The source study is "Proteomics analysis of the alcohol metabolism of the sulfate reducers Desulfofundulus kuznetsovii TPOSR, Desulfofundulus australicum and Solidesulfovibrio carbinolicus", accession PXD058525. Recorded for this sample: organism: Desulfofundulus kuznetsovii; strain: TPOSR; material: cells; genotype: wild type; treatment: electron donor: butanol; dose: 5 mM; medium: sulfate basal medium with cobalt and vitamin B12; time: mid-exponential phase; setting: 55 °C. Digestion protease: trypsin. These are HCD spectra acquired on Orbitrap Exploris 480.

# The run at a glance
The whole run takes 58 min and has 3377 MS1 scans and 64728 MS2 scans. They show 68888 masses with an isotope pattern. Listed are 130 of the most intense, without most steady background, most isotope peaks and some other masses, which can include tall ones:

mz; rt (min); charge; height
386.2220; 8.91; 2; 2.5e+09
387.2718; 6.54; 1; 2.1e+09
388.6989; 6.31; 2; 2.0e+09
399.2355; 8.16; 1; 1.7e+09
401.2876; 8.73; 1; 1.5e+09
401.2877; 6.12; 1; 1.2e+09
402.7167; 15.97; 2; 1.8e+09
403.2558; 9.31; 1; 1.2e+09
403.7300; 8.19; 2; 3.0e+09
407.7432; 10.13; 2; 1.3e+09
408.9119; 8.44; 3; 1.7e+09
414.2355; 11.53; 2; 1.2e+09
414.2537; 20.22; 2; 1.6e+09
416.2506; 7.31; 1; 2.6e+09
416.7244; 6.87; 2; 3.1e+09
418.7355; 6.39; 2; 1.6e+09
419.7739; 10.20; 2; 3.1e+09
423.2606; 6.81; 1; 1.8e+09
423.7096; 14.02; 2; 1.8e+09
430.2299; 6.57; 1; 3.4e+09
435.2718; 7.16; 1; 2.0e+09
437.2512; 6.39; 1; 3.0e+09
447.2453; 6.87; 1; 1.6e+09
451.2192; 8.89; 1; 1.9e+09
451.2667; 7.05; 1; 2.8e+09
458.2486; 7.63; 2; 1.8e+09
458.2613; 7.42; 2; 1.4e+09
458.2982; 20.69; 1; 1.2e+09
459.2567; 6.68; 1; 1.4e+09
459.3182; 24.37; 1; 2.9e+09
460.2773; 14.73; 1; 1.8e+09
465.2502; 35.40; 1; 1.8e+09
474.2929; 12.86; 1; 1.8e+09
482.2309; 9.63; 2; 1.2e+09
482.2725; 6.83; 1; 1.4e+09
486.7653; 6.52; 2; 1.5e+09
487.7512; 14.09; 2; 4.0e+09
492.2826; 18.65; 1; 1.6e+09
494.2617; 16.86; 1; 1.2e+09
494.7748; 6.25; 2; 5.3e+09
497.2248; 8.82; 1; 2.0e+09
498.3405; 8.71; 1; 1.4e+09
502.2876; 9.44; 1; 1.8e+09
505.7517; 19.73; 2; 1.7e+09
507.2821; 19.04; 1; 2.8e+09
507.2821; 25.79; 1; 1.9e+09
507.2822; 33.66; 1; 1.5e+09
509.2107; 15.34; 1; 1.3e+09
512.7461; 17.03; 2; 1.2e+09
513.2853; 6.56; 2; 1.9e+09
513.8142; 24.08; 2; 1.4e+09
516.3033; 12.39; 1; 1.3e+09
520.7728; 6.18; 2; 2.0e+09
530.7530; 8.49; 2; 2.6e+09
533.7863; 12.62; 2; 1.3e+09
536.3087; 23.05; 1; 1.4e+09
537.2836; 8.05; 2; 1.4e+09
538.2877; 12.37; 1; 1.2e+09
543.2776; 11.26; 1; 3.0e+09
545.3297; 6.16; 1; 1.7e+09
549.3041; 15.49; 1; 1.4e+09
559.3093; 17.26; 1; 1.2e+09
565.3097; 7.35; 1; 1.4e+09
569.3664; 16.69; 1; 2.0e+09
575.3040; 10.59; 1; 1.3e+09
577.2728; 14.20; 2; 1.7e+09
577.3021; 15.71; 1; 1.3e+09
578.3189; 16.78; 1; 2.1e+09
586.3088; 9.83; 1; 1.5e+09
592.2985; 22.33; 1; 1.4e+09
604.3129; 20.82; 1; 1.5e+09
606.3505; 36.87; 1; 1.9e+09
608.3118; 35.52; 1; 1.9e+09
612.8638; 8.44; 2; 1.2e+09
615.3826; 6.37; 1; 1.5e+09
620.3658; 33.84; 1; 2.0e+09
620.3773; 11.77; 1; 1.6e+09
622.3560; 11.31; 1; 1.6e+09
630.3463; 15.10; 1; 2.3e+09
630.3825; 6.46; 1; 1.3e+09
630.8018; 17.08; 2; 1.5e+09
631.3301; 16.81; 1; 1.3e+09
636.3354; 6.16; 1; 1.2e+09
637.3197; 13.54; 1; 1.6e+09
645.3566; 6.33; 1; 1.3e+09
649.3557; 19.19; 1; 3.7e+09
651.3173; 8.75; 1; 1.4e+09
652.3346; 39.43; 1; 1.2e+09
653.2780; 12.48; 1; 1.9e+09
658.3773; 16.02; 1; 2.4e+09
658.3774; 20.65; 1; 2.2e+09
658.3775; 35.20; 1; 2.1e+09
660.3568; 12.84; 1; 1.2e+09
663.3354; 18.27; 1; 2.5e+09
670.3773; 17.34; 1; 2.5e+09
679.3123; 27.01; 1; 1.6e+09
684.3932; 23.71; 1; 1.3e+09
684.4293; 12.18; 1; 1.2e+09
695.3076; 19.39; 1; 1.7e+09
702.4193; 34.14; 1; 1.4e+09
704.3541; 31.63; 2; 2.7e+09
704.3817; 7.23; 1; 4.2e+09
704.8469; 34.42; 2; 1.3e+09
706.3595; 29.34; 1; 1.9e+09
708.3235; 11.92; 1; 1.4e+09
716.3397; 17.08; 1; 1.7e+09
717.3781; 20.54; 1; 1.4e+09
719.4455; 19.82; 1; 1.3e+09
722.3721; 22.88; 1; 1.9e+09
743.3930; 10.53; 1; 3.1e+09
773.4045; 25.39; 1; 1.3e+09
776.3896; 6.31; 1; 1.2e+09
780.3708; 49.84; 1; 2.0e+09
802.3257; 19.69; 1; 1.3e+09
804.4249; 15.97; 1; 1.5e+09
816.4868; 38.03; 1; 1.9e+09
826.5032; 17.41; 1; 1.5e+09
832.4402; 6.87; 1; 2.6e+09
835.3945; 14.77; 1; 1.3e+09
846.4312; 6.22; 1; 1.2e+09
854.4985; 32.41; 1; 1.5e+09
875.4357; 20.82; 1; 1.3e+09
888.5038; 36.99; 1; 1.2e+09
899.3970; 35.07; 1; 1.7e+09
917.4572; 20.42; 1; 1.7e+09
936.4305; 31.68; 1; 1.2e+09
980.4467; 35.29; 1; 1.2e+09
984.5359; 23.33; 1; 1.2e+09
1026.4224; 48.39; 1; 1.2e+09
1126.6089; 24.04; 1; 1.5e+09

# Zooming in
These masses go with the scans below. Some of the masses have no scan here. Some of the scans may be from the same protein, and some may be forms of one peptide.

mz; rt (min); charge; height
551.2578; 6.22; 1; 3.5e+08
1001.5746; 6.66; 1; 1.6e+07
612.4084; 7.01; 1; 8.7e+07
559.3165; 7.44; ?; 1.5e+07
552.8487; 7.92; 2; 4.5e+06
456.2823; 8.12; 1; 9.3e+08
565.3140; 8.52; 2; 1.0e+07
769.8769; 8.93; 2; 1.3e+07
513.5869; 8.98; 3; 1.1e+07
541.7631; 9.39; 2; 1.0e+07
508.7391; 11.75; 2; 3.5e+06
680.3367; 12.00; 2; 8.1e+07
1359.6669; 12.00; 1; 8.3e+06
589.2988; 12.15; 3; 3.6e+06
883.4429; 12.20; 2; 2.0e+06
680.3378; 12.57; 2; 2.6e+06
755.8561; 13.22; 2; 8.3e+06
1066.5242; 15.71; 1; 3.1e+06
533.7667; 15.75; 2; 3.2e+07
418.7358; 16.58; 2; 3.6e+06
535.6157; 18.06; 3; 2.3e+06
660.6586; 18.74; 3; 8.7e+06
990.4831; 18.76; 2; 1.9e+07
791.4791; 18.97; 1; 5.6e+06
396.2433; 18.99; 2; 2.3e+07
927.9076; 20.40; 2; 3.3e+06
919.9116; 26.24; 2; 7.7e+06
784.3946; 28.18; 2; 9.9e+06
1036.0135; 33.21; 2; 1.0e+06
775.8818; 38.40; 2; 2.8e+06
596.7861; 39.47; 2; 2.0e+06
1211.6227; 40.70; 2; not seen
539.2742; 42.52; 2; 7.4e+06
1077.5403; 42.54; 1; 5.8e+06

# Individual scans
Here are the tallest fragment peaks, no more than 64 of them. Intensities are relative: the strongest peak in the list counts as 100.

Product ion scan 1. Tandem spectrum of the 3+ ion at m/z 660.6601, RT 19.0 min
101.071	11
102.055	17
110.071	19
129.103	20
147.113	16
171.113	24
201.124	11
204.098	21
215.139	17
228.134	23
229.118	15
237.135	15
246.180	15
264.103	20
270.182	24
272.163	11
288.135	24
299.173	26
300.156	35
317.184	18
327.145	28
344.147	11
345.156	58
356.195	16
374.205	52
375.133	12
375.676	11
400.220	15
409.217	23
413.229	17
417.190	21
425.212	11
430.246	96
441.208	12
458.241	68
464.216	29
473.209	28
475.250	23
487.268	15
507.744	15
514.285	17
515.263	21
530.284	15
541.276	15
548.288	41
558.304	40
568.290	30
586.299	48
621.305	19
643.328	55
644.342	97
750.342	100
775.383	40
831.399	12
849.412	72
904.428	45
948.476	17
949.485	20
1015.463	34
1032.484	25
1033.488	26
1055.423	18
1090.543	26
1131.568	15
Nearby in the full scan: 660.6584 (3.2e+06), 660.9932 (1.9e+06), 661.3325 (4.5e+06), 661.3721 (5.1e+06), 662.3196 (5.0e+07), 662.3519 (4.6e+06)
Annotated peaks: 750.342 b7; 849.412 b8; 586.299 y5-NH3; 904.428 y8; 775.383 y7; 1015.463 y9-NH3; 1033.488 y9+i; 1032.484 y9; 409.217 b4; 129.103 y1-H2O; 949.485 b9+i; 621.305 b6; 110.071 H immonium; 948.476 b9; 102.055 E immonium; 147.113 y1; 237.135 b2; 1131.568 y10; 507.744 y9-H2O²⁺; 246.180 y2; 831.399 b8-H2O; 344.147 int DEV; 425.212 b8²⁺; 375.676 b7²⁺; 101.071 Q immonium; 272.163 int VAT
Candidate: HVATPDEVVQEGDEVEVK
Confidence: very high, 99%

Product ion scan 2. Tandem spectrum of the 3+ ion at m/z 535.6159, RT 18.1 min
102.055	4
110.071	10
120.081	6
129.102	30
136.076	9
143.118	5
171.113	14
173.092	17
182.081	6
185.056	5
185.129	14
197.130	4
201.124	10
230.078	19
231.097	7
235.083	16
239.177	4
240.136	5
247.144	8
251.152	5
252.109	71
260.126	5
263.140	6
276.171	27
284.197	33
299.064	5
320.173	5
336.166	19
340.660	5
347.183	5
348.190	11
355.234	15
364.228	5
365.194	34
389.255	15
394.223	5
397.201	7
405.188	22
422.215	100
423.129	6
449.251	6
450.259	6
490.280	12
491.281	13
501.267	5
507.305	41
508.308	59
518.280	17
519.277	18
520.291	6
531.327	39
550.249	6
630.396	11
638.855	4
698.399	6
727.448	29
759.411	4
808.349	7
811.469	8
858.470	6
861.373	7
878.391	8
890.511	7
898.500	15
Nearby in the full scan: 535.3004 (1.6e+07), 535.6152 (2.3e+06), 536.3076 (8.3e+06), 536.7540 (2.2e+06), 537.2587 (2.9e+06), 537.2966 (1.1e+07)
Annotated peaks: 531.327 y5; 727.448 y7; 230.078 b2; 630.396 y6; 136.076 Y immonium; 878.391 b7; 890.511 y8; 364.228 y7²⁺; 638.855 y11²⁺; 102.055 E immonium
Candidate: DNVEEKYPVGSIVR
Confidence: high, 90%

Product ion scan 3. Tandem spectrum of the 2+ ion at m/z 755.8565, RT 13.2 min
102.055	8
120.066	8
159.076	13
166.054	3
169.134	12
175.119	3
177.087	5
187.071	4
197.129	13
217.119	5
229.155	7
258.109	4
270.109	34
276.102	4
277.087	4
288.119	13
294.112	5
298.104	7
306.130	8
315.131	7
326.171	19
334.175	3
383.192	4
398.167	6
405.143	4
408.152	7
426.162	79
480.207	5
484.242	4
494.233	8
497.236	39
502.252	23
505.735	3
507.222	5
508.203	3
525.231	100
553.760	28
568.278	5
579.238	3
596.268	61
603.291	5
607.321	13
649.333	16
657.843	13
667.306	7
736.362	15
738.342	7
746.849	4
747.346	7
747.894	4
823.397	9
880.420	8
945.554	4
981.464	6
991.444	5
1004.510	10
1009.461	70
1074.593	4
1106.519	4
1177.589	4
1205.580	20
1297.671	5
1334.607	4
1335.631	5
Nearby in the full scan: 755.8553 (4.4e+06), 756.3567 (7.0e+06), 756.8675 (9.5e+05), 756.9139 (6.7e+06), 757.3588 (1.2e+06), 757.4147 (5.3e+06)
Annotated peaks: 1009.461 b9; 553.760 b10²⁺; 502.252 y5; 1205.580 b11; 326.171 int EPV; 736.362 b6; 288.119 y3-H2O; 159.076 y2-H2O; 607.321 b5; 823.397 b7; 306.130 y3; 880.420 b8; 102.055 y1-H2O; 120.066 y1; 494.233 b4; 747.346 precursor-NH3²⁺; 981.464 a9; 177.087 y2; 603.291 b11²⁺; 991.444 b9-H2O; 484.242 y5-H2O; 383.192 int GEPV; 1177.589 a11; 1106.519 b10; 746.849 precursor-H2O²⁺
Candidate: LNEHLESGEPVEGT
Confidence: very high, 99%

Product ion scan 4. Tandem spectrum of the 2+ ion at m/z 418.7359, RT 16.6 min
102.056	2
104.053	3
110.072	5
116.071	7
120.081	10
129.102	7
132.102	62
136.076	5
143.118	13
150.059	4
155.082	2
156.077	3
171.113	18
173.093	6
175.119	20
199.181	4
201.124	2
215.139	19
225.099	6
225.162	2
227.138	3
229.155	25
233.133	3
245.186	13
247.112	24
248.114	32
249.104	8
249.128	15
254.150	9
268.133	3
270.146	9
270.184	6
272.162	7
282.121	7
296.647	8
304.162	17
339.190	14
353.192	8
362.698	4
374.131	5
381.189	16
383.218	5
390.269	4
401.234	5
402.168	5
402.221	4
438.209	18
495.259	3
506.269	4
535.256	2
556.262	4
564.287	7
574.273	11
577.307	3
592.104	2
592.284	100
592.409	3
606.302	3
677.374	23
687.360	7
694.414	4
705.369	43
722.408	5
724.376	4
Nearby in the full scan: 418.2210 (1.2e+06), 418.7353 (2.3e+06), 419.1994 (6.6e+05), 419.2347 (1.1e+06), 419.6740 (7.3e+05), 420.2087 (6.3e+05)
Annotated peaks: 592.284 b7; 132.102 y1; 705.369 b8; 677.374 a8; 438.209 b5; 171.113 int GI; 381.189 b4; 143.118 int GI-CO; 245.186 y2; 574.273 b7-H2O; 254.150 int VGP; 353.192 b8²⁺; 296.647 b7²⁺; 564.287 a7; 282.121 b3; 687.360 b8-H2O; 225.099 b2; 110.072 H immonium; 268.133 b6²⁺; 535.256 b6; 155.082 int GP
Candidate: SHGVGPGIL
Confidence: very high, 99%

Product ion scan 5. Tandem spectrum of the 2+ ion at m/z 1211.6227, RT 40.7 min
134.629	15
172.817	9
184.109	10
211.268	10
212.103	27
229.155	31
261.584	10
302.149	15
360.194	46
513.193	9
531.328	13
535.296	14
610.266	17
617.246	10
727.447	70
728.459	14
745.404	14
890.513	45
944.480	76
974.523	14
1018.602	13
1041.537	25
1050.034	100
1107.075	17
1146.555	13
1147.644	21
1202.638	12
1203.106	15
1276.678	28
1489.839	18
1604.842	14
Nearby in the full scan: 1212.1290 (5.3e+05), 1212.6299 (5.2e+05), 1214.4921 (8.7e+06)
Compared with scan 2, the neutral mass is about 817.40 Da heavier. Recurring here: that scan's y5, y7 and y8.
Annotated peaks: 1050.034 y18²⁺; 944.480 y16²⁺; 727.447 y7; 360.194 int YPV; 890.513 y8; 1276.678 y11; 212.103 int PN; 1041.537 y18-NH3²⁺; 1147.644 y10; 610.266 int PNPWD; 1203.106 precursor-NH3²⁺; 535.296 b5; 1604.842 y14; 745.404 y13²⁺; 1146.555 b10; 1018.602 y9; 531.328 y5; 1202.638 precursor-H2O²⁺; 184.109 int PN-CO
Candidate: [Gln->pyro-Glu]-QVLPNPWDNVEEKYPVGSIVR
Confidence: very high, 99%

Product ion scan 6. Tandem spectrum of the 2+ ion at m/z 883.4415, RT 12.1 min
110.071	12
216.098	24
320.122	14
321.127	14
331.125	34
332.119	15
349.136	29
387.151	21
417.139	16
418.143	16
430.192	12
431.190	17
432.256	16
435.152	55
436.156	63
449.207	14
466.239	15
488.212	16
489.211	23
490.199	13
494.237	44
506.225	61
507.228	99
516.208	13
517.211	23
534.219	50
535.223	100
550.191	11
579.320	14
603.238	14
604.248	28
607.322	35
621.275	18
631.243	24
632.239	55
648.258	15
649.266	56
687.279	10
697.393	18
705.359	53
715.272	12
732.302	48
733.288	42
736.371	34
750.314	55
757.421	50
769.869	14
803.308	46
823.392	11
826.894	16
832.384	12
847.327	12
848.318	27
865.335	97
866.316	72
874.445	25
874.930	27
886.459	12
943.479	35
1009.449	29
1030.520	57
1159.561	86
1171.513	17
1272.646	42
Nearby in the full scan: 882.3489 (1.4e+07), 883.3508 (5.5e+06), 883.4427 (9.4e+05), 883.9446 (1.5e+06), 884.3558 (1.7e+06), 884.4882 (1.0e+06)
Compared with scan 3, this peptide measures about 255.17 Da heavier. The peaks in common include that scan's b4, b5, b6, b7 and b9. Shifted by that mass: that scan's y2 to 432.256 (y4 here), y5 to 757.421 (y7 here).
Annotated peaks: 1159.561 y11; 1030.520 y10; 705.359 y13²⁺; 757.421 y7; 494.237 b4; 1272.646 y12; 607.322 b5; 943.479 y9; 736.371 b6; 1009.449 b9; 874.930 precursor-NH3²⁺; 874.445 precursor-H2O²⁺; 826.894 y15²⁺; 432.256 y4; 466.239 a4; 769.869 y14²⁺; 886.459 y8; 110.071 H immonium; 823.392 b7
Candidate: LNEHLESGEPVEGTVR
Confidence: very high, 99%

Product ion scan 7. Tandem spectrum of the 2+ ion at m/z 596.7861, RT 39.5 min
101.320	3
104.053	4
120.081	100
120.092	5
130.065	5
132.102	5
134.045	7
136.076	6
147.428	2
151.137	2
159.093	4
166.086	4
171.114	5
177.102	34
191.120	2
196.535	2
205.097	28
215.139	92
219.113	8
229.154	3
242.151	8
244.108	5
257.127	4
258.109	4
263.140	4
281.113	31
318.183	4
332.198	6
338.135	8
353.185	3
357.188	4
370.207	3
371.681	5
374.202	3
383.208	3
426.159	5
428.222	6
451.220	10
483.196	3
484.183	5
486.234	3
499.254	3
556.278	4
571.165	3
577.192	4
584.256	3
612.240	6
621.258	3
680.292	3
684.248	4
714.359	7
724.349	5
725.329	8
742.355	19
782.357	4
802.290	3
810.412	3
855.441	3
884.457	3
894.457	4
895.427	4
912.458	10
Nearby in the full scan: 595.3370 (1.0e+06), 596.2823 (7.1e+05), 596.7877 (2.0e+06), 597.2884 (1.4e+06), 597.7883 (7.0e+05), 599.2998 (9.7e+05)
Annotated peaks: 120.081 F immonium; 177.102 int GF-CO; 281.113 y2; 205.097 int GF; 742.355 b6; 912.458 b8; 451.220 y4; 242.151 b2; 725.329 b6-NH3; 338.135 y3; 714.359 a6; 134.045 y1; 724.349 b6-H2O; 244.108 int GW; 171.114 int LG; 318.183 int LGF; 894.457 b8-H2O; 159.093 W immonium; 895.427 b8-NH3; 556.278 b5; 258.109 int QE; 257.127 int QQ; 855.441 b7; 499.254 b4; 370.207 b3; 486.234 int EGWL; 353.185 b3-NH3
Candidate: IQQEGWLGFD
Confidence: very high, 99%

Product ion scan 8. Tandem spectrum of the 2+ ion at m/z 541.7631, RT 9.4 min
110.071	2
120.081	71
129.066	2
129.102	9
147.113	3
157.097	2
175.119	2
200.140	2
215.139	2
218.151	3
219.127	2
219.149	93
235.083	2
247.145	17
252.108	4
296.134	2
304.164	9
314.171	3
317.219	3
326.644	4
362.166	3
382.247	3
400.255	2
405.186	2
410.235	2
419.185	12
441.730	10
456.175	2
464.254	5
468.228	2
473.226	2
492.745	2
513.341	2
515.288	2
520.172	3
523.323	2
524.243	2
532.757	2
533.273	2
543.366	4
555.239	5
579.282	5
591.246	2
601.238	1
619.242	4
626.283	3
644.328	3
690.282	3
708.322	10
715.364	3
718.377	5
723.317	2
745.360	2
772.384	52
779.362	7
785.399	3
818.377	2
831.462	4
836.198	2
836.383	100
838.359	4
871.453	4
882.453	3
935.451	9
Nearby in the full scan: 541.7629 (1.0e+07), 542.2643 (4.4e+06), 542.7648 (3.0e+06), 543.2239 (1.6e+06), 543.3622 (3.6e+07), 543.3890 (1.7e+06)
Annotated peaks: 836.383 y8; 219.149 a2; 120.081 F immonium; 772.384 y8-CH4SO; 247.145 b2; 708.322 y6; 935.451 y9; 304.164 b3; 129.102 y1-H2O; 779.362 y7; 579.282 y5; 464.254 y4; 871.453 y9-CH4SO; 715.364 y7-CH4SO; 644.328 y6-CH4SO; 317.219 y3; 147.113 y1; 218.151 y2; 468.228 y9²⁺; 400.255 y4-CH4SO; 818.377 y8-H2O; 532.757 precursor-H2O²⁺; 129.066 int GA; 200.140 y2-H2O; 157.097 int VG
Candidate: FVGAEDM[Oxidation]VAK
Confidence: very high, 99%

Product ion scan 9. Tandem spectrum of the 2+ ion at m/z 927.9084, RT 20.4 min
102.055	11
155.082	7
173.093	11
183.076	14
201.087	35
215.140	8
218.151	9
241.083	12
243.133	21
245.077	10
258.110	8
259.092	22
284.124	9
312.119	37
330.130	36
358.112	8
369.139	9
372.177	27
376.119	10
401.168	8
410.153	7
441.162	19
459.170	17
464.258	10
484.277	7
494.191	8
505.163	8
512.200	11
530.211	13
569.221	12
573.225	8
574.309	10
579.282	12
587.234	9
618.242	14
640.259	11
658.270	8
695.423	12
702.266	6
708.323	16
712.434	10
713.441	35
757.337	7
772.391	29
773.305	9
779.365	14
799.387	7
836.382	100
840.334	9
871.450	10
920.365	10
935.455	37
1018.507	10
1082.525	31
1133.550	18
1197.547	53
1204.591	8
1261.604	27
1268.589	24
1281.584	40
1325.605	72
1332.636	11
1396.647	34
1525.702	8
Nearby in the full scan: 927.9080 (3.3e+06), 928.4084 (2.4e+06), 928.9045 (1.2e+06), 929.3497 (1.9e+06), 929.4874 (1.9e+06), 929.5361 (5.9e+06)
Compared with scan 8, the neutral mass is about 772.29 Da heavier. Recurring here: that scan's y2, y4, y5, y6, y7, y8 and y9.
Annotated peaks: 836.382 y8; 1325.605 y13; 1197.547 y11; 935.455 y9; 312.119 b3-H2O; 330.130 b3; 201.087 b2; 1396.647 y14; 1082.525 y10; 772.391 y8-CH4SO; 1261.604 y13-CH4SO; 1268.589 y12; 259.092 int EE; 441.162 b4-H2O; 1133.550 y11-CH4SO; 459.170 b4; 708.323 y6; 779.365 y7; 183.076 b2-H2O; 530.211 b5; 569.221 b6-H2O; 241.083 int EE-H2O; 579.282 y5; 102.055 a1; 512.200 b5-H2O; 640.259 b7-H2O; 173.093 a2; 871.450 y9-CH4SO; 464.258 y4; 920.365 b9; 245.077 int ED; 218.151 y2; 587.234 b6; 773.305 b8; 1525.702 y15; 1204.591 y12-CH4SO; 258.110 int EAG; 658.270 b7; 401.168 int AEEA
Candidate: EAEEAGADFVGAEDM[Oxidation]VAK
Confidence: very high, 99%

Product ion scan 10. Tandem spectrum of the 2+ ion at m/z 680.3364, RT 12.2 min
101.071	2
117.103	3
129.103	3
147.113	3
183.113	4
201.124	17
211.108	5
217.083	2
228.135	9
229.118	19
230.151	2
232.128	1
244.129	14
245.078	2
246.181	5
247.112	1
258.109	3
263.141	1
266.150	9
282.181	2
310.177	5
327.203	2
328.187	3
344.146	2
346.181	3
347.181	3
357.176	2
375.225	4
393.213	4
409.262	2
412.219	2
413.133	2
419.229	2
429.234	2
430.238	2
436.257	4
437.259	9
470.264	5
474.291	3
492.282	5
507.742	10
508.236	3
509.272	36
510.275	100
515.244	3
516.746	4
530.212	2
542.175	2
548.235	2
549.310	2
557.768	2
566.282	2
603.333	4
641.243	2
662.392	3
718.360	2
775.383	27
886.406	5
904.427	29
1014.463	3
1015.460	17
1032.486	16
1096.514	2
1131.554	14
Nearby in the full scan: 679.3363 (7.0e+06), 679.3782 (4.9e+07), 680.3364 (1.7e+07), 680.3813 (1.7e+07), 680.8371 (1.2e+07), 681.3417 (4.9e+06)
Relative to scan 1, the neutral mass is about 620.30 Da lighter. Shared peaks include that scan's y1, y2, y7, y8, y9 and y10. Shifted by that mass: scan 1's b8 to 229.118 (b2 here).
Annotated peaks: 904.427 y8; 775.383 y7; 229.118 b2; 201.124 a2; 1015.460 y9-NH3; 1032.486 y9; 1131.554 y10; 507.742 y9-H2O²⁺; 228.135 int VQ; 211.108 b2-H2O; 246.181 y2; 310.177 b3-H2O; 603.333 y5; 375.225 y3; 516.746 y9²⁺; 258.109 int QE; 474.291 y4; 147.113 y1; 328.187 b3; 508.236 y9-NH3²⁺; 129.103 y1-H2O; 566.282 y10²⁺; 718.360 y6; 357.176 int VQE; 557.768 y10-NH3²⁺; 101.071 Q immonium; 327.203 int VVQ; 344.146 int DEV; 217.083 int DE-CO; 245.078 int DE
Candidate: EVVQEGDEVEVK
Confidence: very high, 99%

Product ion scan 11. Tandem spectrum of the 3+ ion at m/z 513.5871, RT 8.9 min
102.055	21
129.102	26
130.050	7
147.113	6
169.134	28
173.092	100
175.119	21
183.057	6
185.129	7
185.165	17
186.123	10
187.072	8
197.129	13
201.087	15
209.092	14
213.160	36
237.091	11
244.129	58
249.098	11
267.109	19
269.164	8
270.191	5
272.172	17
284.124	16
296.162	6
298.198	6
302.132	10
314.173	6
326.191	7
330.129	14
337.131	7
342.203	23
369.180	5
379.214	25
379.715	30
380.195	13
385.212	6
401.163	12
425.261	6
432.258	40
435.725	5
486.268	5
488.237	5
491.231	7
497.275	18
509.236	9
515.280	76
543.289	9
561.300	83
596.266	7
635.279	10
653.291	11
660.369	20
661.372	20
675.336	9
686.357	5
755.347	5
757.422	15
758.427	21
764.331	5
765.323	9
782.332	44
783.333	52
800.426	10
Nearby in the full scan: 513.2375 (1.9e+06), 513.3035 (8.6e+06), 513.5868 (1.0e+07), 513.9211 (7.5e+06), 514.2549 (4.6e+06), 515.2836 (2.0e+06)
Against scan 6, this peptide measures about 227.13 Da lighter. The peaks in common include scan 6's y4 and y7. Shifted by that mass: scan 6's b4 to 267.109 (b2 here), b5 to 380.195 (b3 here), b6 to 509.236 (b4 here), b7 to 596.266 (b5 here), b9 to 782.332 (b7 here).
Annotated peaks: 561.300 y5; 782.332 b7; 432.258 y4; 379.214 y7²⁺; 102.055 a1; 175.119 y1; 660.369 y6; 267.109 b2; 284.124 int GEP; 757.422 y7; 380.195 b3; 653.291 b6; 249.098 b2-H2O; 635.279 b6-H2O; 509.236 b4; 543.289 y5-H2O; 596.266 b5
Candidate: EHLESGEPVEGTVR
Confidence: very high, 99%

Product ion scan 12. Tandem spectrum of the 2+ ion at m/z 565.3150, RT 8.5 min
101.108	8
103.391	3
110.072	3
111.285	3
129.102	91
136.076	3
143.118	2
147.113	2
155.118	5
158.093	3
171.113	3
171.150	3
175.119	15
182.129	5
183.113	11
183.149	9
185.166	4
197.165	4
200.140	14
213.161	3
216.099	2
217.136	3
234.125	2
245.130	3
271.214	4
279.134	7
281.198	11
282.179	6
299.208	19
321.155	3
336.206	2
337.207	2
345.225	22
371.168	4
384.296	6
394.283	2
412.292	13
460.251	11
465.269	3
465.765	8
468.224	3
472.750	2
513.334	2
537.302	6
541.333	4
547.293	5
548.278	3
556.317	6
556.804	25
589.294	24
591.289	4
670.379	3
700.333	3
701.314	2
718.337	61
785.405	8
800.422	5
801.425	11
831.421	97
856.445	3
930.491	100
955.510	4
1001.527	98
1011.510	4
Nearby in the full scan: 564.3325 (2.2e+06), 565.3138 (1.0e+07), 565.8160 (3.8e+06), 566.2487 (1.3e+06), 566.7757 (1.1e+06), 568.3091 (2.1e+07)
Annotated peaks: 930.491 y8; 1001.527 y9; 831.421 y7; 718.337 y6; 556.804 precursor-NH3²⁺; 589.294 y5; 345.225 y3; 299.208 b3; 175.119 y1; 200.140 b2; 412.292 b4; 281.198 b3-H2O; 460.251 y4; 183.113 b2-NH3; 101.108 a1; 785.405 b7; 384.296 a4; 282.179 b3-NH3; 182.129 b2-H2O; 541.333 b5; 955.510 b9; 271.214 a3; 185.166 int VL-CO; 856.445 b8; 158.093 y1-NH3; 213.161 int VL; 700.333 y6-H2O; 171.113 int AV; 670.379 b6; 394.283 b4-H2O; 143.118 int AV-CO; 701.314 y6-NH3
Candidate: KAVLEEDAVR
Confidence: very high, 99%

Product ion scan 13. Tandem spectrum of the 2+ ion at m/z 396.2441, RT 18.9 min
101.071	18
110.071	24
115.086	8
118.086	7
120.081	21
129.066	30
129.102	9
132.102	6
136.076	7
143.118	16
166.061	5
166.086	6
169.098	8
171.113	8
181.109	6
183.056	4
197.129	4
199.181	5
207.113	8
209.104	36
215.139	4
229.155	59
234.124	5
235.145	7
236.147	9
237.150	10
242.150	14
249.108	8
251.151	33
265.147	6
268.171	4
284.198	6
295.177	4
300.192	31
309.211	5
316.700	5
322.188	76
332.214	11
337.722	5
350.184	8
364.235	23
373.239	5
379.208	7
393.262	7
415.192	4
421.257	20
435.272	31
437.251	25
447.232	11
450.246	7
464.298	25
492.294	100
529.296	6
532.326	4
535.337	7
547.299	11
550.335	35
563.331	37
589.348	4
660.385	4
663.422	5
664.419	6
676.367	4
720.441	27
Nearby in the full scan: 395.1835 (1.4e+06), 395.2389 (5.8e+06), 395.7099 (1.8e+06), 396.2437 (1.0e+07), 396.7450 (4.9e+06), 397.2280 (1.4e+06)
Annotated peaks: 492.294 b5; 322.188 int IHA; 229.155 y2; 563.331 b6; 209.104 int HA; 550.335 y5; 251.151 int IH; 435.272 int IIHA; 300.192 y3; 129.066 b2; 720.441 y7; 437.251 y4; 464.298 a5; 110.071 H immonium; 364.235 int IIH; 421.257 int GIIH; 101.071 a2; 143.118 int GI-CO; 242.150 b3; 332.214 y6²⁺; 169.098 int AP; 171.113 int GI; 535.337 a6; 181.109 int HA-CO; 132.102 y1; 284.198 int GII; 663.422 y6; 660.385 b7
Candidate: AGIIHAPI
Confidence: very high, 99%

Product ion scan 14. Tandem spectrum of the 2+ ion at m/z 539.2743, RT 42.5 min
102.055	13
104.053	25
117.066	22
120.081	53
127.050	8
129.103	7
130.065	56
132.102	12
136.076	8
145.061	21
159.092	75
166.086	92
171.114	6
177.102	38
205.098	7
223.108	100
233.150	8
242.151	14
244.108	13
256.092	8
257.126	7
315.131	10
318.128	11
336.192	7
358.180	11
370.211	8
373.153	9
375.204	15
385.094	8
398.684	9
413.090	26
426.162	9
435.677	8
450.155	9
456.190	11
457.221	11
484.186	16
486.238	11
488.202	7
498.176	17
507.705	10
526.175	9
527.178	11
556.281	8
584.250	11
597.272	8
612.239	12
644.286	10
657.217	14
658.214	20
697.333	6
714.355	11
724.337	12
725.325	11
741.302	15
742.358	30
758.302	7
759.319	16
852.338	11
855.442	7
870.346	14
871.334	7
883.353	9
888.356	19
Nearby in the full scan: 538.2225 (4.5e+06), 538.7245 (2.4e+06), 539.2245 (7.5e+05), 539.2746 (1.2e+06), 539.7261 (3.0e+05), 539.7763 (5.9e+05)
Relative to scan 7, this peptide measures about 115.02 Da lighter. The peaks in common include that scan's b2, b3, b5, b6 and b7. Moved by the same mass: that scan's y2 to 166.086 (y1 here), y3 to 223.108 (y2 here), y4 to 336.192 (y3 here).
Annotated peaks: 223.108 y2; 166.086 y1; 159.092 W immonium; 120.081 F immonium; 742.358 b6; 242.151 b2; 102.055 E immonium; 724.337 b6-H2O; 714.355 a6; 725.325 b6-NH3; 486.238 int EGWL; 315.131 int QEG; 373.153 int EGW; 556.281 b5; 370.211 b3; 855.442 b7; 336.192 y3; 205.098 y2-H2O
Candidate: IQQEGWLGF
Confidence: very high, 99%

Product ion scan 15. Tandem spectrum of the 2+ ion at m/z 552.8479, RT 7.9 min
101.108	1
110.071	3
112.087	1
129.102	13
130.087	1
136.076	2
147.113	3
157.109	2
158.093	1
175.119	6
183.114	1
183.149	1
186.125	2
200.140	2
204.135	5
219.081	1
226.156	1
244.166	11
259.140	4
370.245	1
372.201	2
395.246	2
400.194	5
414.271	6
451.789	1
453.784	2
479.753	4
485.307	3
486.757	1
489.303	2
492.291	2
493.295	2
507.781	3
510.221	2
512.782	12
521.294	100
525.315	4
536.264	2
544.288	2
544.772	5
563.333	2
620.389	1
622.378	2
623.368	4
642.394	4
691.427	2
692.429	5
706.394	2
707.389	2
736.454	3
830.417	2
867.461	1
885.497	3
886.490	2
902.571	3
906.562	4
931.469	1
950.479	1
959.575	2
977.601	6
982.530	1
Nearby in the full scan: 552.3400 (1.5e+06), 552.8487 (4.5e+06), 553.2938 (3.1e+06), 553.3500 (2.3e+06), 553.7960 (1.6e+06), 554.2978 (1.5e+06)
Annotated peaks: 129.102 y1-H2O; 414.271 y4; 204.135 y2; 147.113 y1; 485.307 y5; 110.071 H immonium; 691.427 b7; 186.125 y2-H2O; 959.575 y10-NH3; 200.140 b2; 620.389 b6; 101.108 a1; 183.114 b2-NH3; 130.087 y1-NH3; 370.245 b4
Candidate: KAGIIHAPIGK
Confidence: high, 90%

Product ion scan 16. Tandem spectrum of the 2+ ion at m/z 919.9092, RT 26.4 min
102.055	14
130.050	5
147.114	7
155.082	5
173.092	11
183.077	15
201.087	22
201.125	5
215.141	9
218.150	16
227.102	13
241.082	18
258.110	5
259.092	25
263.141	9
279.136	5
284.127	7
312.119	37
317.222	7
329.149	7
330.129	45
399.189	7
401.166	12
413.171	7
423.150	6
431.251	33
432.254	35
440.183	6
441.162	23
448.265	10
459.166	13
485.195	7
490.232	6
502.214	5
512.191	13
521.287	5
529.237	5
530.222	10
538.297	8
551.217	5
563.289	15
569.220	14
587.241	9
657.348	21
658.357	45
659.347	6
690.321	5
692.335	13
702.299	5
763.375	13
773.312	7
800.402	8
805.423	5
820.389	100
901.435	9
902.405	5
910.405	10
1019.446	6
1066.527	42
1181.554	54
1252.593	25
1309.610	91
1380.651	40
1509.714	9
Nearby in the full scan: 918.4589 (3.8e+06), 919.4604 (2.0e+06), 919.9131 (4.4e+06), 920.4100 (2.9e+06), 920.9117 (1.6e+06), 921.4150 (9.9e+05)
Against scan 9, the neutral mass is about 16.00 Da lighter. The peaks in common include scan 9's b2, b3, b4, b6 and y2. Shifted by that mass: that scan's y4 to 448.265, y5 to 563.289, y6 to 692.335, y7 to 763.375, y8 to 820.389.
Annotated peaks: 820.389 y8; 1309.610 y13; 1181.554 y11; 330.129 b3; 1066.527 y10; 1380.651 y14; 312.119 b3-H2O; 1252.593 y12; 259.092 int EE; 441.162 b4-H2O; 201.087 b2; 241.082 int EE-H2O; 218.150 y2; 183.077 b2-H2O; 563.289 y5; 569.220 b6-H2O; 102.055 a1; 459.166 b4; 692.335 y6; 763.375 y7; 512.191 b5-H2O; 401.166 int AEEA; 173.092 a2; 448.265 y4; 1509.714 y15; 901.435 y9-H2O; 587.241 b6; 317.222 y3; 329.149 int EAGA; 147.114 y1; 1019.446 b10; 258.110 int EAG; 201.125 y2-NH3
Candidate: EAEEAGADFVGAEDMVAK
Confidence: very high, 99%

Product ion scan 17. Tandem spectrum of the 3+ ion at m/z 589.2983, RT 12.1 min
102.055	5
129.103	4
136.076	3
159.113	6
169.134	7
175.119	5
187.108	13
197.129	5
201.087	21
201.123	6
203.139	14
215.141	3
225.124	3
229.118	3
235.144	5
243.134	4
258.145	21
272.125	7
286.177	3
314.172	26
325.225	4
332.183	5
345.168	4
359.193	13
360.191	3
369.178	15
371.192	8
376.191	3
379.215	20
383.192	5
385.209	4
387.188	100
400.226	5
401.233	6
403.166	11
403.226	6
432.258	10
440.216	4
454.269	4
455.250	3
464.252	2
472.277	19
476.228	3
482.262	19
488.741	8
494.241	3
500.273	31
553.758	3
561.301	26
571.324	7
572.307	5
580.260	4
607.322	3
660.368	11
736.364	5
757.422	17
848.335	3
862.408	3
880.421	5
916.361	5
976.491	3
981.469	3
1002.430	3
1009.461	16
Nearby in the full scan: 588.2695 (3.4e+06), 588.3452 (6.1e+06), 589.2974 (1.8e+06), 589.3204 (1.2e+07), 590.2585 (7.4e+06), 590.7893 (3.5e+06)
The same neutral mass as scan 6, at another charge and at about the same time. Shared peaks include scan 6's b4, b5, b6, b9, y4 and y7.
Annotated peaks: 387.188 int LESG; 561.301 y5; 258.145 int GTV; 379.215 y7²⁺; 757.422 y7; 1009.461 b9; 660.368 y6; 432.258 y4; 880.421 b8; 175.119 y1; 736.364 b6; 102.055 E immonium; 383.192 int GEPV; 607.322 b5; 494.241 b4; 862.408 b8-H2O; 553.758 b10²⁺; 476.228 b4-H2O; 981.469 a9
Candidate: LNEHLESGEPVEGTVR
Confidence: very high, 98%

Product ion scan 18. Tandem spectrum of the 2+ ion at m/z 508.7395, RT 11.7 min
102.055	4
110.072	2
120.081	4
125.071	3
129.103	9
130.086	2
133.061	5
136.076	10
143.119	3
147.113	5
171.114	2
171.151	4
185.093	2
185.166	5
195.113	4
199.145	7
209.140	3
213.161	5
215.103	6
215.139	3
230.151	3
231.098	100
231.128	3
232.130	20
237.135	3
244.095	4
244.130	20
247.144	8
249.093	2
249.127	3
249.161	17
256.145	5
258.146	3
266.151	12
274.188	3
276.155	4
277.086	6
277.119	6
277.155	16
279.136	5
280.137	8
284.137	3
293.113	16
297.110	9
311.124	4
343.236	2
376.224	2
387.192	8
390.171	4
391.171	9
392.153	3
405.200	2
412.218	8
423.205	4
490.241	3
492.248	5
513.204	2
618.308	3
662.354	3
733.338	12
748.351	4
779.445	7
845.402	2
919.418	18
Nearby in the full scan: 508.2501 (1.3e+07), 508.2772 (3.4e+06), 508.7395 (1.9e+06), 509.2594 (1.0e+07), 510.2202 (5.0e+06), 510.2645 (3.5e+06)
Annotated peaks: 919.418 y7; 733.338 y6; 129.103 y1-H2O; 387.192 y3-H2O; 256.145 a2; 147.113 y1; 276.155 y2; 102.055 E immonium; 618.308 y5; 284.137 b2; 258.146 y2-H2O; 130.086 y1-NH3; 513.204 b4; 405.200 y3
Candidate: PWDNVEEK
Confidence: high, 90%

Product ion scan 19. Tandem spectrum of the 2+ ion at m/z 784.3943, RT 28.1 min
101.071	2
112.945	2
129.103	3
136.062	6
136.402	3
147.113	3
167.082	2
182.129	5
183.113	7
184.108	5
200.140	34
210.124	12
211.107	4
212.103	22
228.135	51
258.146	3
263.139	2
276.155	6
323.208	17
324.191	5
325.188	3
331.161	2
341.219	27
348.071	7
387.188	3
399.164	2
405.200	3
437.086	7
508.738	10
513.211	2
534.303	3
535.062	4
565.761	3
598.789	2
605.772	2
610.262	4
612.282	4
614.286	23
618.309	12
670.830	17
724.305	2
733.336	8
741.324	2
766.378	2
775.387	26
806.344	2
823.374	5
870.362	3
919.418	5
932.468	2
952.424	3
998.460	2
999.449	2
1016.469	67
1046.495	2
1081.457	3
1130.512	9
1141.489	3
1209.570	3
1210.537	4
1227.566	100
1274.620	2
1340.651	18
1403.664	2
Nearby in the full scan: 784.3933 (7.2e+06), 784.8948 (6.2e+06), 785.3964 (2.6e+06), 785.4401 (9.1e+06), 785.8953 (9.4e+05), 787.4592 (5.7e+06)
Relative to scan 18, this peptide measures about 551.31 Da heavier. Shared peaks include that scan's y1, y2, y3, y5, y6 and y7.
Annotated peaks: 1227.566 y10; 1016.469 y8; 228.135 b2; 200.140 a2; 341.219 b3; 775.387 precursor-H2O²⁺; 614.286 y10²⁺; 212.103 int PN; 1340.651 y11; 323.208 b3-H2O; 670.830 y11²⁺; 618.309 y5; 210.124 b2-H2O; 508.738 y8²⁺; 1130.512 y9; 733.336 y6; 276.155 y2; 324.191 b3-NH3; 919.418 y7; 184.108 int PN-CO; 1210.537 y10-NH3; 612.282 int PWDNV; 610.262 int PNPWD; 211.107 b2-NH3; 129.103 y1-H2O; 325.188 int LPN; 147.113 y1; 405.200 y3; 387.188 y3-H2O; 565.761 y9²⁺; 258.146 y2-H2O; 534.303 b5-H2O; 999.449 y8-NH3; 724.305 int PNPWDN; 101.071 a1; 998.460 y8-H2O; 932.468 b8-H2O; 1274.620 b11-H2O; 741.324 int PWDNVE; 1403.664 b12-H2O; 513.211 int NPWD; 605.772 y10-NH3²⁺; 399.164 int PWD
Candidate: QVLPNPWDNVEEK
Confidence: very high, 99%

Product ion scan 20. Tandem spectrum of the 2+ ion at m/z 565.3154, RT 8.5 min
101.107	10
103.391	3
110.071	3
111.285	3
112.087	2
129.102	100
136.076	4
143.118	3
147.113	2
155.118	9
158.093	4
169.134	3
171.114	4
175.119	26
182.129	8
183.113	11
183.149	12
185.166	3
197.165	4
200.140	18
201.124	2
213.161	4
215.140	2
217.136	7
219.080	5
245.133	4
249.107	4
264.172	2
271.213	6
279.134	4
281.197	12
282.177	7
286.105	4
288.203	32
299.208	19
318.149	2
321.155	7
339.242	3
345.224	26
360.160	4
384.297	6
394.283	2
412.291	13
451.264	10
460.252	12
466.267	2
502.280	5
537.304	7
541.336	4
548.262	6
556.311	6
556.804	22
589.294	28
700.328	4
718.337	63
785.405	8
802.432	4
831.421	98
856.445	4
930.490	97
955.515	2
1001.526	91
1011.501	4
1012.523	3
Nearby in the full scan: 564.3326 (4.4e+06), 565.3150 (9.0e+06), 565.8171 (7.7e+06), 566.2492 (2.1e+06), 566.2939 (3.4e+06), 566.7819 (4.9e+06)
The same precursor as scan 12 and at about the same time. Recurring here: that scan's y1, y3, y4, y5, y6, y7, y8 and y9.
Annotated peaks: 831.421 y7; 930.490 y8; 1001.526 y9; 718.337 y6; 589.294 y5; 345.224 y3; 175.119 y1; 556.804 precursor-NH3²⁺; 299.208 b3; 200.140 b2; 412.291 b4; 281.197 b3-H2O; 460.252 y4; 183.113 b2-NH3; 101.107 a1; 182.129 b2-H2O; 785.405 b7; 384.297 a4; 556.311 precursor-H2O²⁺; 271.213 a3; 541.336 b5; 700.328 y6-H2O; 158.093 y1-NH3; 856.445 b8; 213.161 int VL; 171.114 int AV; 185.166 int VL-CO; 143.118 int AV-CO; 955.515 b9; 394.283 b4-H2O; 112.087 R-NH3 immonium
Candidate: KAVLEEDAVR
Confidence: very high, 99%

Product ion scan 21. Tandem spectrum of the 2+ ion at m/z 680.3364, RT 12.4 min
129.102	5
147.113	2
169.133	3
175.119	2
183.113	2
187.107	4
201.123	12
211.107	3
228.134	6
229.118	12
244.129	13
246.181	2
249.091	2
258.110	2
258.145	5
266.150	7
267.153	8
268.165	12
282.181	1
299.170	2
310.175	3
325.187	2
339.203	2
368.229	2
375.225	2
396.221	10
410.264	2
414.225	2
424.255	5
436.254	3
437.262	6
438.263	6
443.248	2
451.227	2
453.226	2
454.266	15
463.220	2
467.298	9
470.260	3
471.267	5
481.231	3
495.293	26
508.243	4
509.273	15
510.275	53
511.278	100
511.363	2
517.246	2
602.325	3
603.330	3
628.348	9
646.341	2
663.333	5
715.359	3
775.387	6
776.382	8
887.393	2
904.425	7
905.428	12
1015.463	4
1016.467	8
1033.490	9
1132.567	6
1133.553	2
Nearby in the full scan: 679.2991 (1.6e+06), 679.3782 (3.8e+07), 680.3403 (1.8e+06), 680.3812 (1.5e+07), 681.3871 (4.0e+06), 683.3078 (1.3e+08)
Same precursor as scan 10 and at about the same time. The peaks in common include scan 10's b2, y1, y2, y3, y5, y7 and y8.
Annotated peaks: 229.118 b2; 201.123 a2; 904.425 y8; 775.387 y7; 129.102 y1-H2O; 1015.463 y9-NH3; 211.107 b2-H2O; 310.175 b3-H2O; 603.330 y5; 147.113 y1; 246.181 y2; 887.393 y8-NH3; 375.225 y3
Candidate: EVVQEGDEVEVK
Confidence: high, 90%

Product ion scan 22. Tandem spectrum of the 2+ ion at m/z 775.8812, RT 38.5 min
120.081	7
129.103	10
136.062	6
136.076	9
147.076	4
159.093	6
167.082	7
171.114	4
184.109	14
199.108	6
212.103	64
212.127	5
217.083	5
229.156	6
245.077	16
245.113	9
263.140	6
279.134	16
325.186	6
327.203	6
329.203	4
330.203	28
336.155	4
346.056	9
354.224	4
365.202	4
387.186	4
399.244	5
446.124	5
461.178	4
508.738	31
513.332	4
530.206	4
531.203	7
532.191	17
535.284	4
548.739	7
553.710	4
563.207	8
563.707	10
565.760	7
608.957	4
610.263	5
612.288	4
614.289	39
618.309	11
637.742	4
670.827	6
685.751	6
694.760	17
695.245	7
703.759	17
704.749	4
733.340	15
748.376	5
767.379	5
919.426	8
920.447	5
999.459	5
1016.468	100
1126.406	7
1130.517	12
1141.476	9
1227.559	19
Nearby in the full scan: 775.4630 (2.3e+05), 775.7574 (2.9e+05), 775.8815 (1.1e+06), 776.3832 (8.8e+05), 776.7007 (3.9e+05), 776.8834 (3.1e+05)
Against scan 19, the neutral mass is about 17.03 Da lighter. Recurring here: scan 19's y7, y8, y8²⁺, y9, y9²⁺, y10, y10²⁺ and y11²⁺.
Annotated peaks: 1016.468 y8; 614.289 y10²⁺; 508.738 y8²⁺; 1227.559 y10; 733.340 y6; 1130.517 y9; 618.309 y5; 129.103 y1-H2O; 919.426 y7; 565.760 y9²⁺; 670.827 y11²⁺; 159.093 W immonium; 325.186 int LPN; 610.263 int PNPWD; 999.459 y8-NH3; 767.379 precursor-NH3²⁺; 387.186 y3-H2O; 535.284 b5
Candidate: [Gln->pyro-Glu]-QVLPNPWDNVEEK
Confidence: very high, 99%

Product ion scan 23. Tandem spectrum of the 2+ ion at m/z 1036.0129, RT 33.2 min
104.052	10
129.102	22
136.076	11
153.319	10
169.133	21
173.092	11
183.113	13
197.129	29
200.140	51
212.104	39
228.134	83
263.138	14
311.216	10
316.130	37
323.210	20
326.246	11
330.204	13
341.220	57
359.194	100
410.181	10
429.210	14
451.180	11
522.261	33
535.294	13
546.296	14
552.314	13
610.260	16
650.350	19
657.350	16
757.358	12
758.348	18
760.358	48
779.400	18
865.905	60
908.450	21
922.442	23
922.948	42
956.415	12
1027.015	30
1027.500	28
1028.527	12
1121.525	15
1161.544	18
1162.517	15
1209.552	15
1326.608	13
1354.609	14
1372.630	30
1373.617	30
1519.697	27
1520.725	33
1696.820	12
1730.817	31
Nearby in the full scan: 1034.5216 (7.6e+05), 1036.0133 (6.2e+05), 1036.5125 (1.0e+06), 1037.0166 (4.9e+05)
Compared with scan 19, the neutral mass is about 503.24 Da heavier. Recurring here: scan 19's b2 and b3. Moved by the same mass: scan 19's y1 to 650.350 (y6 here), y2 to 779.400 (y7 here), y3 to 908.450 (y8 here), y5 to 1121.525 (y10 here), y8 to 1519.697 (y13 here).
Annotated peaks: 359.194 y4; 228.134 b2; 865.905 y15²⁺; 341.220 b3; 200.140 a2; 760.358 y13²⁺; 922.948 y16²⁺+i; 212.104 int PN; 522.261 y5; 1730.817 y15; 1027.015 precursor-H2O²⁺; 197.129 int PV; 1027.500 precursor-NH3²⁺; 1519.697 y13; 922.442 y16²⁺; 908.450 y8; 169.133 int PV-CO; 323.210 b3-H2O; 650.350 y6; 779.400 y7; 610.260 int PNPWD; 1121.525 y10; 535.294 b5-NH3; 552.314 b5; 136.076 Y immonium
Candidate: QVLPNPWDNVEEKYPVGS
Confidence: very high, 99%

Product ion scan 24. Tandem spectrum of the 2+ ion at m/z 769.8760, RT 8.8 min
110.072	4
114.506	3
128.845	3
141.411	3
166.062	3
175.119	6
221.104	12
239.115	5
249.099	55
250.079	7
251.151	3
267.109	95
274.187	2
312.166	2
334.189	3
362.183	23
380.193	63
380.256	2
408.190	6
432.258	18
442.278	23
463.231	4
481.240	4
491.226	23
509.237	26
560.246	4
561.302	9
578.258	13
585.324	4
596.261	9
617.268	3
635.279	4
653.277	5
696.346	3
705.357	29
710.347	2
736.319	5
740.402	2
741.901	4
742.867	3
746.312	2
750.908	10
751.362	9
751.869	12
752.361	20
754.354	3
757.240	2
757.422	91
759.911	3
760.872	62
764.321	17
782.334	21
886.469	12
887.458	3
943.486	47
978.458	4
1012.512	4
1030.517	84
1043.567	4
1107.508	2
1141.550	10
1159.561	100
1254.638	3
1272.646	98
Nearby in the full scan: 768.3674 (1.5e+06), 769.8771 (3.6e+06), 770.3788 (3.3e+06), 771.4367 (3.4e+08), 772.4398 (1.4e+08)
The same neutral mass as scan 11, at another charge and at about the same time. Shared peaks include that scan's b2, b3, b4, b7, y1, y4, y5 and y7.
Annotated peaks: 1159.561 y11; 1272.646 y12; 267.109 b2; 757.422 y7; 1030.517 y10; 380.193 b3; 760.872 precursor-H2O²⁺; 249.099 b2-H2O; 943.486 y9; 705.357 y13²⁺; 509.237 b4; 362.183 b3-H2O; 491.226 b4-H2O; 782.334 b7; 432.258 y4; 764.321 b7-H2O; 578.258 b5-H2O; 886.469 y8; 1141.550 y11-H2O; 561.302 y5; 175.119 y1; 239.115 a2; 978.458 b9; 635.279 b6-H2O; 110.072 H immonium; 481.240 a4; 1012.512 y10-H2O; 696.346 y13-H2O²⁺; 1254.638 y12-H2O; 251.151 int HL; 274.187 y2; 740.402 y7-NH3
Candidate: EHLESGEPVEGTVR
Confidence: very high, 99%

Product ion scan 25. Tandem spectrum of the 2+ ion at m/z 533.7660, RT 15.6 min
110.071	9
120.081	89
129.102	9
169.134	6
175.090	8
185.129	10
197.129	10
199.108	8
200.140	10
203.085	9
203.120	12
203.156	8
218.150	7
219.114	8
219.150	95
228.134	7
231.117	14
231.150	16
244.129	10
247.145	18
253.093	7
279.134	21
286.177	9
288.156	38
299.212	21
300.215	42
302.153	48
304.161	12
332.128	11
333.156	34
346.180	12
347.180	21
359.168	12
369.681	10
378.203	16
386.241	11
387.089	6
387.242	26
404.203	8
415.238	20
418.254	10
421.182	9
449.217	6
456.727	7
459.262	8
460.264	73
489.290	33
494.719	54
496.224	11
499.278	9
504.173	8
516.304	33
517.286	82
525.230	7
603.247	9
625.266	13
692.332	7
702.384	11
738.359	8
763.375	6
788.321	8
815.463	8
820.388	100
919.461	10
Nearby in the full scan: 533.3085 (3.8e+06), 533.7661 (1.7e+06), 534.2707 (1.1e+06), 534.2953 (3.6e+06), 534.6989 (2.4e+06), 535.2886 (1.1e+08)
Against scan 8, the neutral mass is about 15.99 Da lighter. The peaks in common include that scan's b2, b3 and y2. Shifted by that mass: scan 8's y6 to 692.332, y7 to 763.375, y8 to 820.388, y9 to 919.461.
Annotated peaks: 820.388 y8; 219.150 a2; 120.081 F immonium; 302.153 int MVA; 247.145 b2; 304.161 b3; 200.140 y2-H2O; 919.461 y9; 129.102 y1-H2O; 692.332 y6; 228.134 int VGA; 218.150 y2; 763.375 y7
Candidate: FVGAEDMVAK
Confidence: very high, 99%

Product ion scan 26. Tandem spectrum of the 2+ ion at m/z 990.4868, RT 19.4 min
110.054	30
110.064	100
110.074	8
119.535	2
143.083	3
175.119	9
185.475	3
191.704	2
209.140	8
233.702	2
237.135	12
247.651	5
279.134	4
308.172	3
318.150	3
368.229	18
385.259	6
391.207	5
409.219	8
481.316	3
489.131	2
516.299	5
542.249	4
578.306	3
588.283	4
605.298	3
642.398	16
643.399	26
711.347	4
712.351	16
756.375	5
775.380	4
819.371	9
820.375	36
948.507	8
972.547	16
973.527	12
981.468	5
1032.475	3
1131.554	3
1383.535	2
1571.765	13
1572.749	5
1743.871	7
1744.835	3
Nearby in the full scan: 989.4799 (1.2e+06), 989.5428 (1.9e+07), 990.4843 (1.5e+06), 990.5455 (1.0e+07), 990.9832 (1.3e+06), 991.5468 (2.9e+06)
Same neutral mass as scan 1, at another charge and at about the same time. The peaks in common include that scan's b2, b4, y7 and y10.
Annotated peaks: 237.135 b2; 409.219 b4; 209.140 a2; 391.207 b4-H2O; 981.468 precursor-H2O²⁺; 775.380 y7; 308.172 b3; 1131.554 y10
Candidate: HVATPDEVVQEGDEVEVK
Confidence: high, 90%

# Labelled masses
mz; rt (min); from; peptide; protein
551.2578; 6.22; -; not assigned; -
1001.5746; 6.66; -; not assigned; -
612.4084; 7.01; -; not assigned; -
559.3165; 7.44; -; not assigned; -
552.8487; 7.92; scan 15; KAGIIHAPIGK; rplA
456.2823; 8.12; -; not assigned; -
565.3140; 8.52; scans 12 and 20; KAVLEEDAVR; ispH
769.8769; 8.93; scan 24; EHLESGEPVEGTVR; ispH
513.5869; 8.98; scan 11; EHLESGEPVEGTVR; ispH
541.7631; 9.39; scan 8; FVGAEDM[Oxidation]VAK; rplA
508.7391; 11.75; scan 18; PWDNVEEK; ispH
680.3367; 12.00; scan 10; EVVQEGDEVEVK; ispH
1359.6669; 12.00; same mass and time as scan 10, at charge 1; EVVQEGDEVEVK; ispH
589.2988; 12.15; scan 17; LNEHLESGEPVEGTVR; ispH
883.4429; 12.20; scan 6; LNEHLESGEPVEGTVR; ispH
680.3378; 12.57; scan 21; EVVQEGDEVEVK; ispH
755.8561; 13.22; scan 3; LNEHLESGEPVEGT; ispH
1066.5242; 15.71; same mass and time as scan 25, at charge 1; FVGAEDMVAK; rplA
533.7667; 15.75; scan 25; FVGAEDMVAK; rplA
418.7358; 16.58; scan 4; SHGVGPGIL; ispH
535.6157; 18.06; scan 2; DNVEEKYPVGSIVR; ispH
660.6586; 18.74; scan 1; HVATPDEVVQEGDEVEVK; ispH
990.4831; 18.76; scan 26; HVATPDEVVQEGDEVEVK; ispH
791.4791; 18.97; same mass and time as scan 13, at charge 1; AGIIHAPI; rplA
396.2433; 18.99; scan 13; AGIIHAPI; rplA
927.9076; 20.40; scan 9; EAEEAGADFVGAEDM[Oxidation]VAK; rplA
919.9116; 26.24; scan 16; EAEEAGADFVGAEDMVAK; rplA
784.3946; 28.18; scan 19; QVLPNPWDNVEEK; ispH
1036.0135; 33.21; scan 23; QVLPNPWDNVEEKYPVGS; ispH
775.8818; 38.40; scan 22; [Gln->pyro-Glu]-QVLPNPWDNVEEK; ispH
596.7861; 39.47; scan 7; IQQEGWLGFD; rplA
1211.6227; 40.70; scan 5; [Gln->pyro-Glu]-QVLPNPWDNVEEKYPVGSIVR; ispH
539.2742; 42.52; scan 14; IQQEGWLGF; rplA
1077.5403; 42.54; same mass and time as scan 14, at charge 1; IQQEGWLGF; rplA

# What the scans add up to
- Scans 1, 2, 3, 4, 5, 6, 10, 11, 12, 17, 18, 19, 20, 21, 22, 23, 24 and 26: 12 peptides of 4-hydroxy-3-methylbut-2-enyl diphosphate reductase (ispH, A0A1M6HHQ0, Desulfofundulus thermosubterraneus). These scans cover residues 51-59, 425-440, 497-506, 587-607 and 639-656 of its 709 residues.
- Scans 7, 8, 9, 13, 14, 15, 16 and 25: 6 peptides of Large ribosomal subunit protein uL1 (rplA, A0A1M6LZI2, Desulfofundulus thermosubterraneus). These scans cover residues 86-113 and 168-178 of its 232 residues.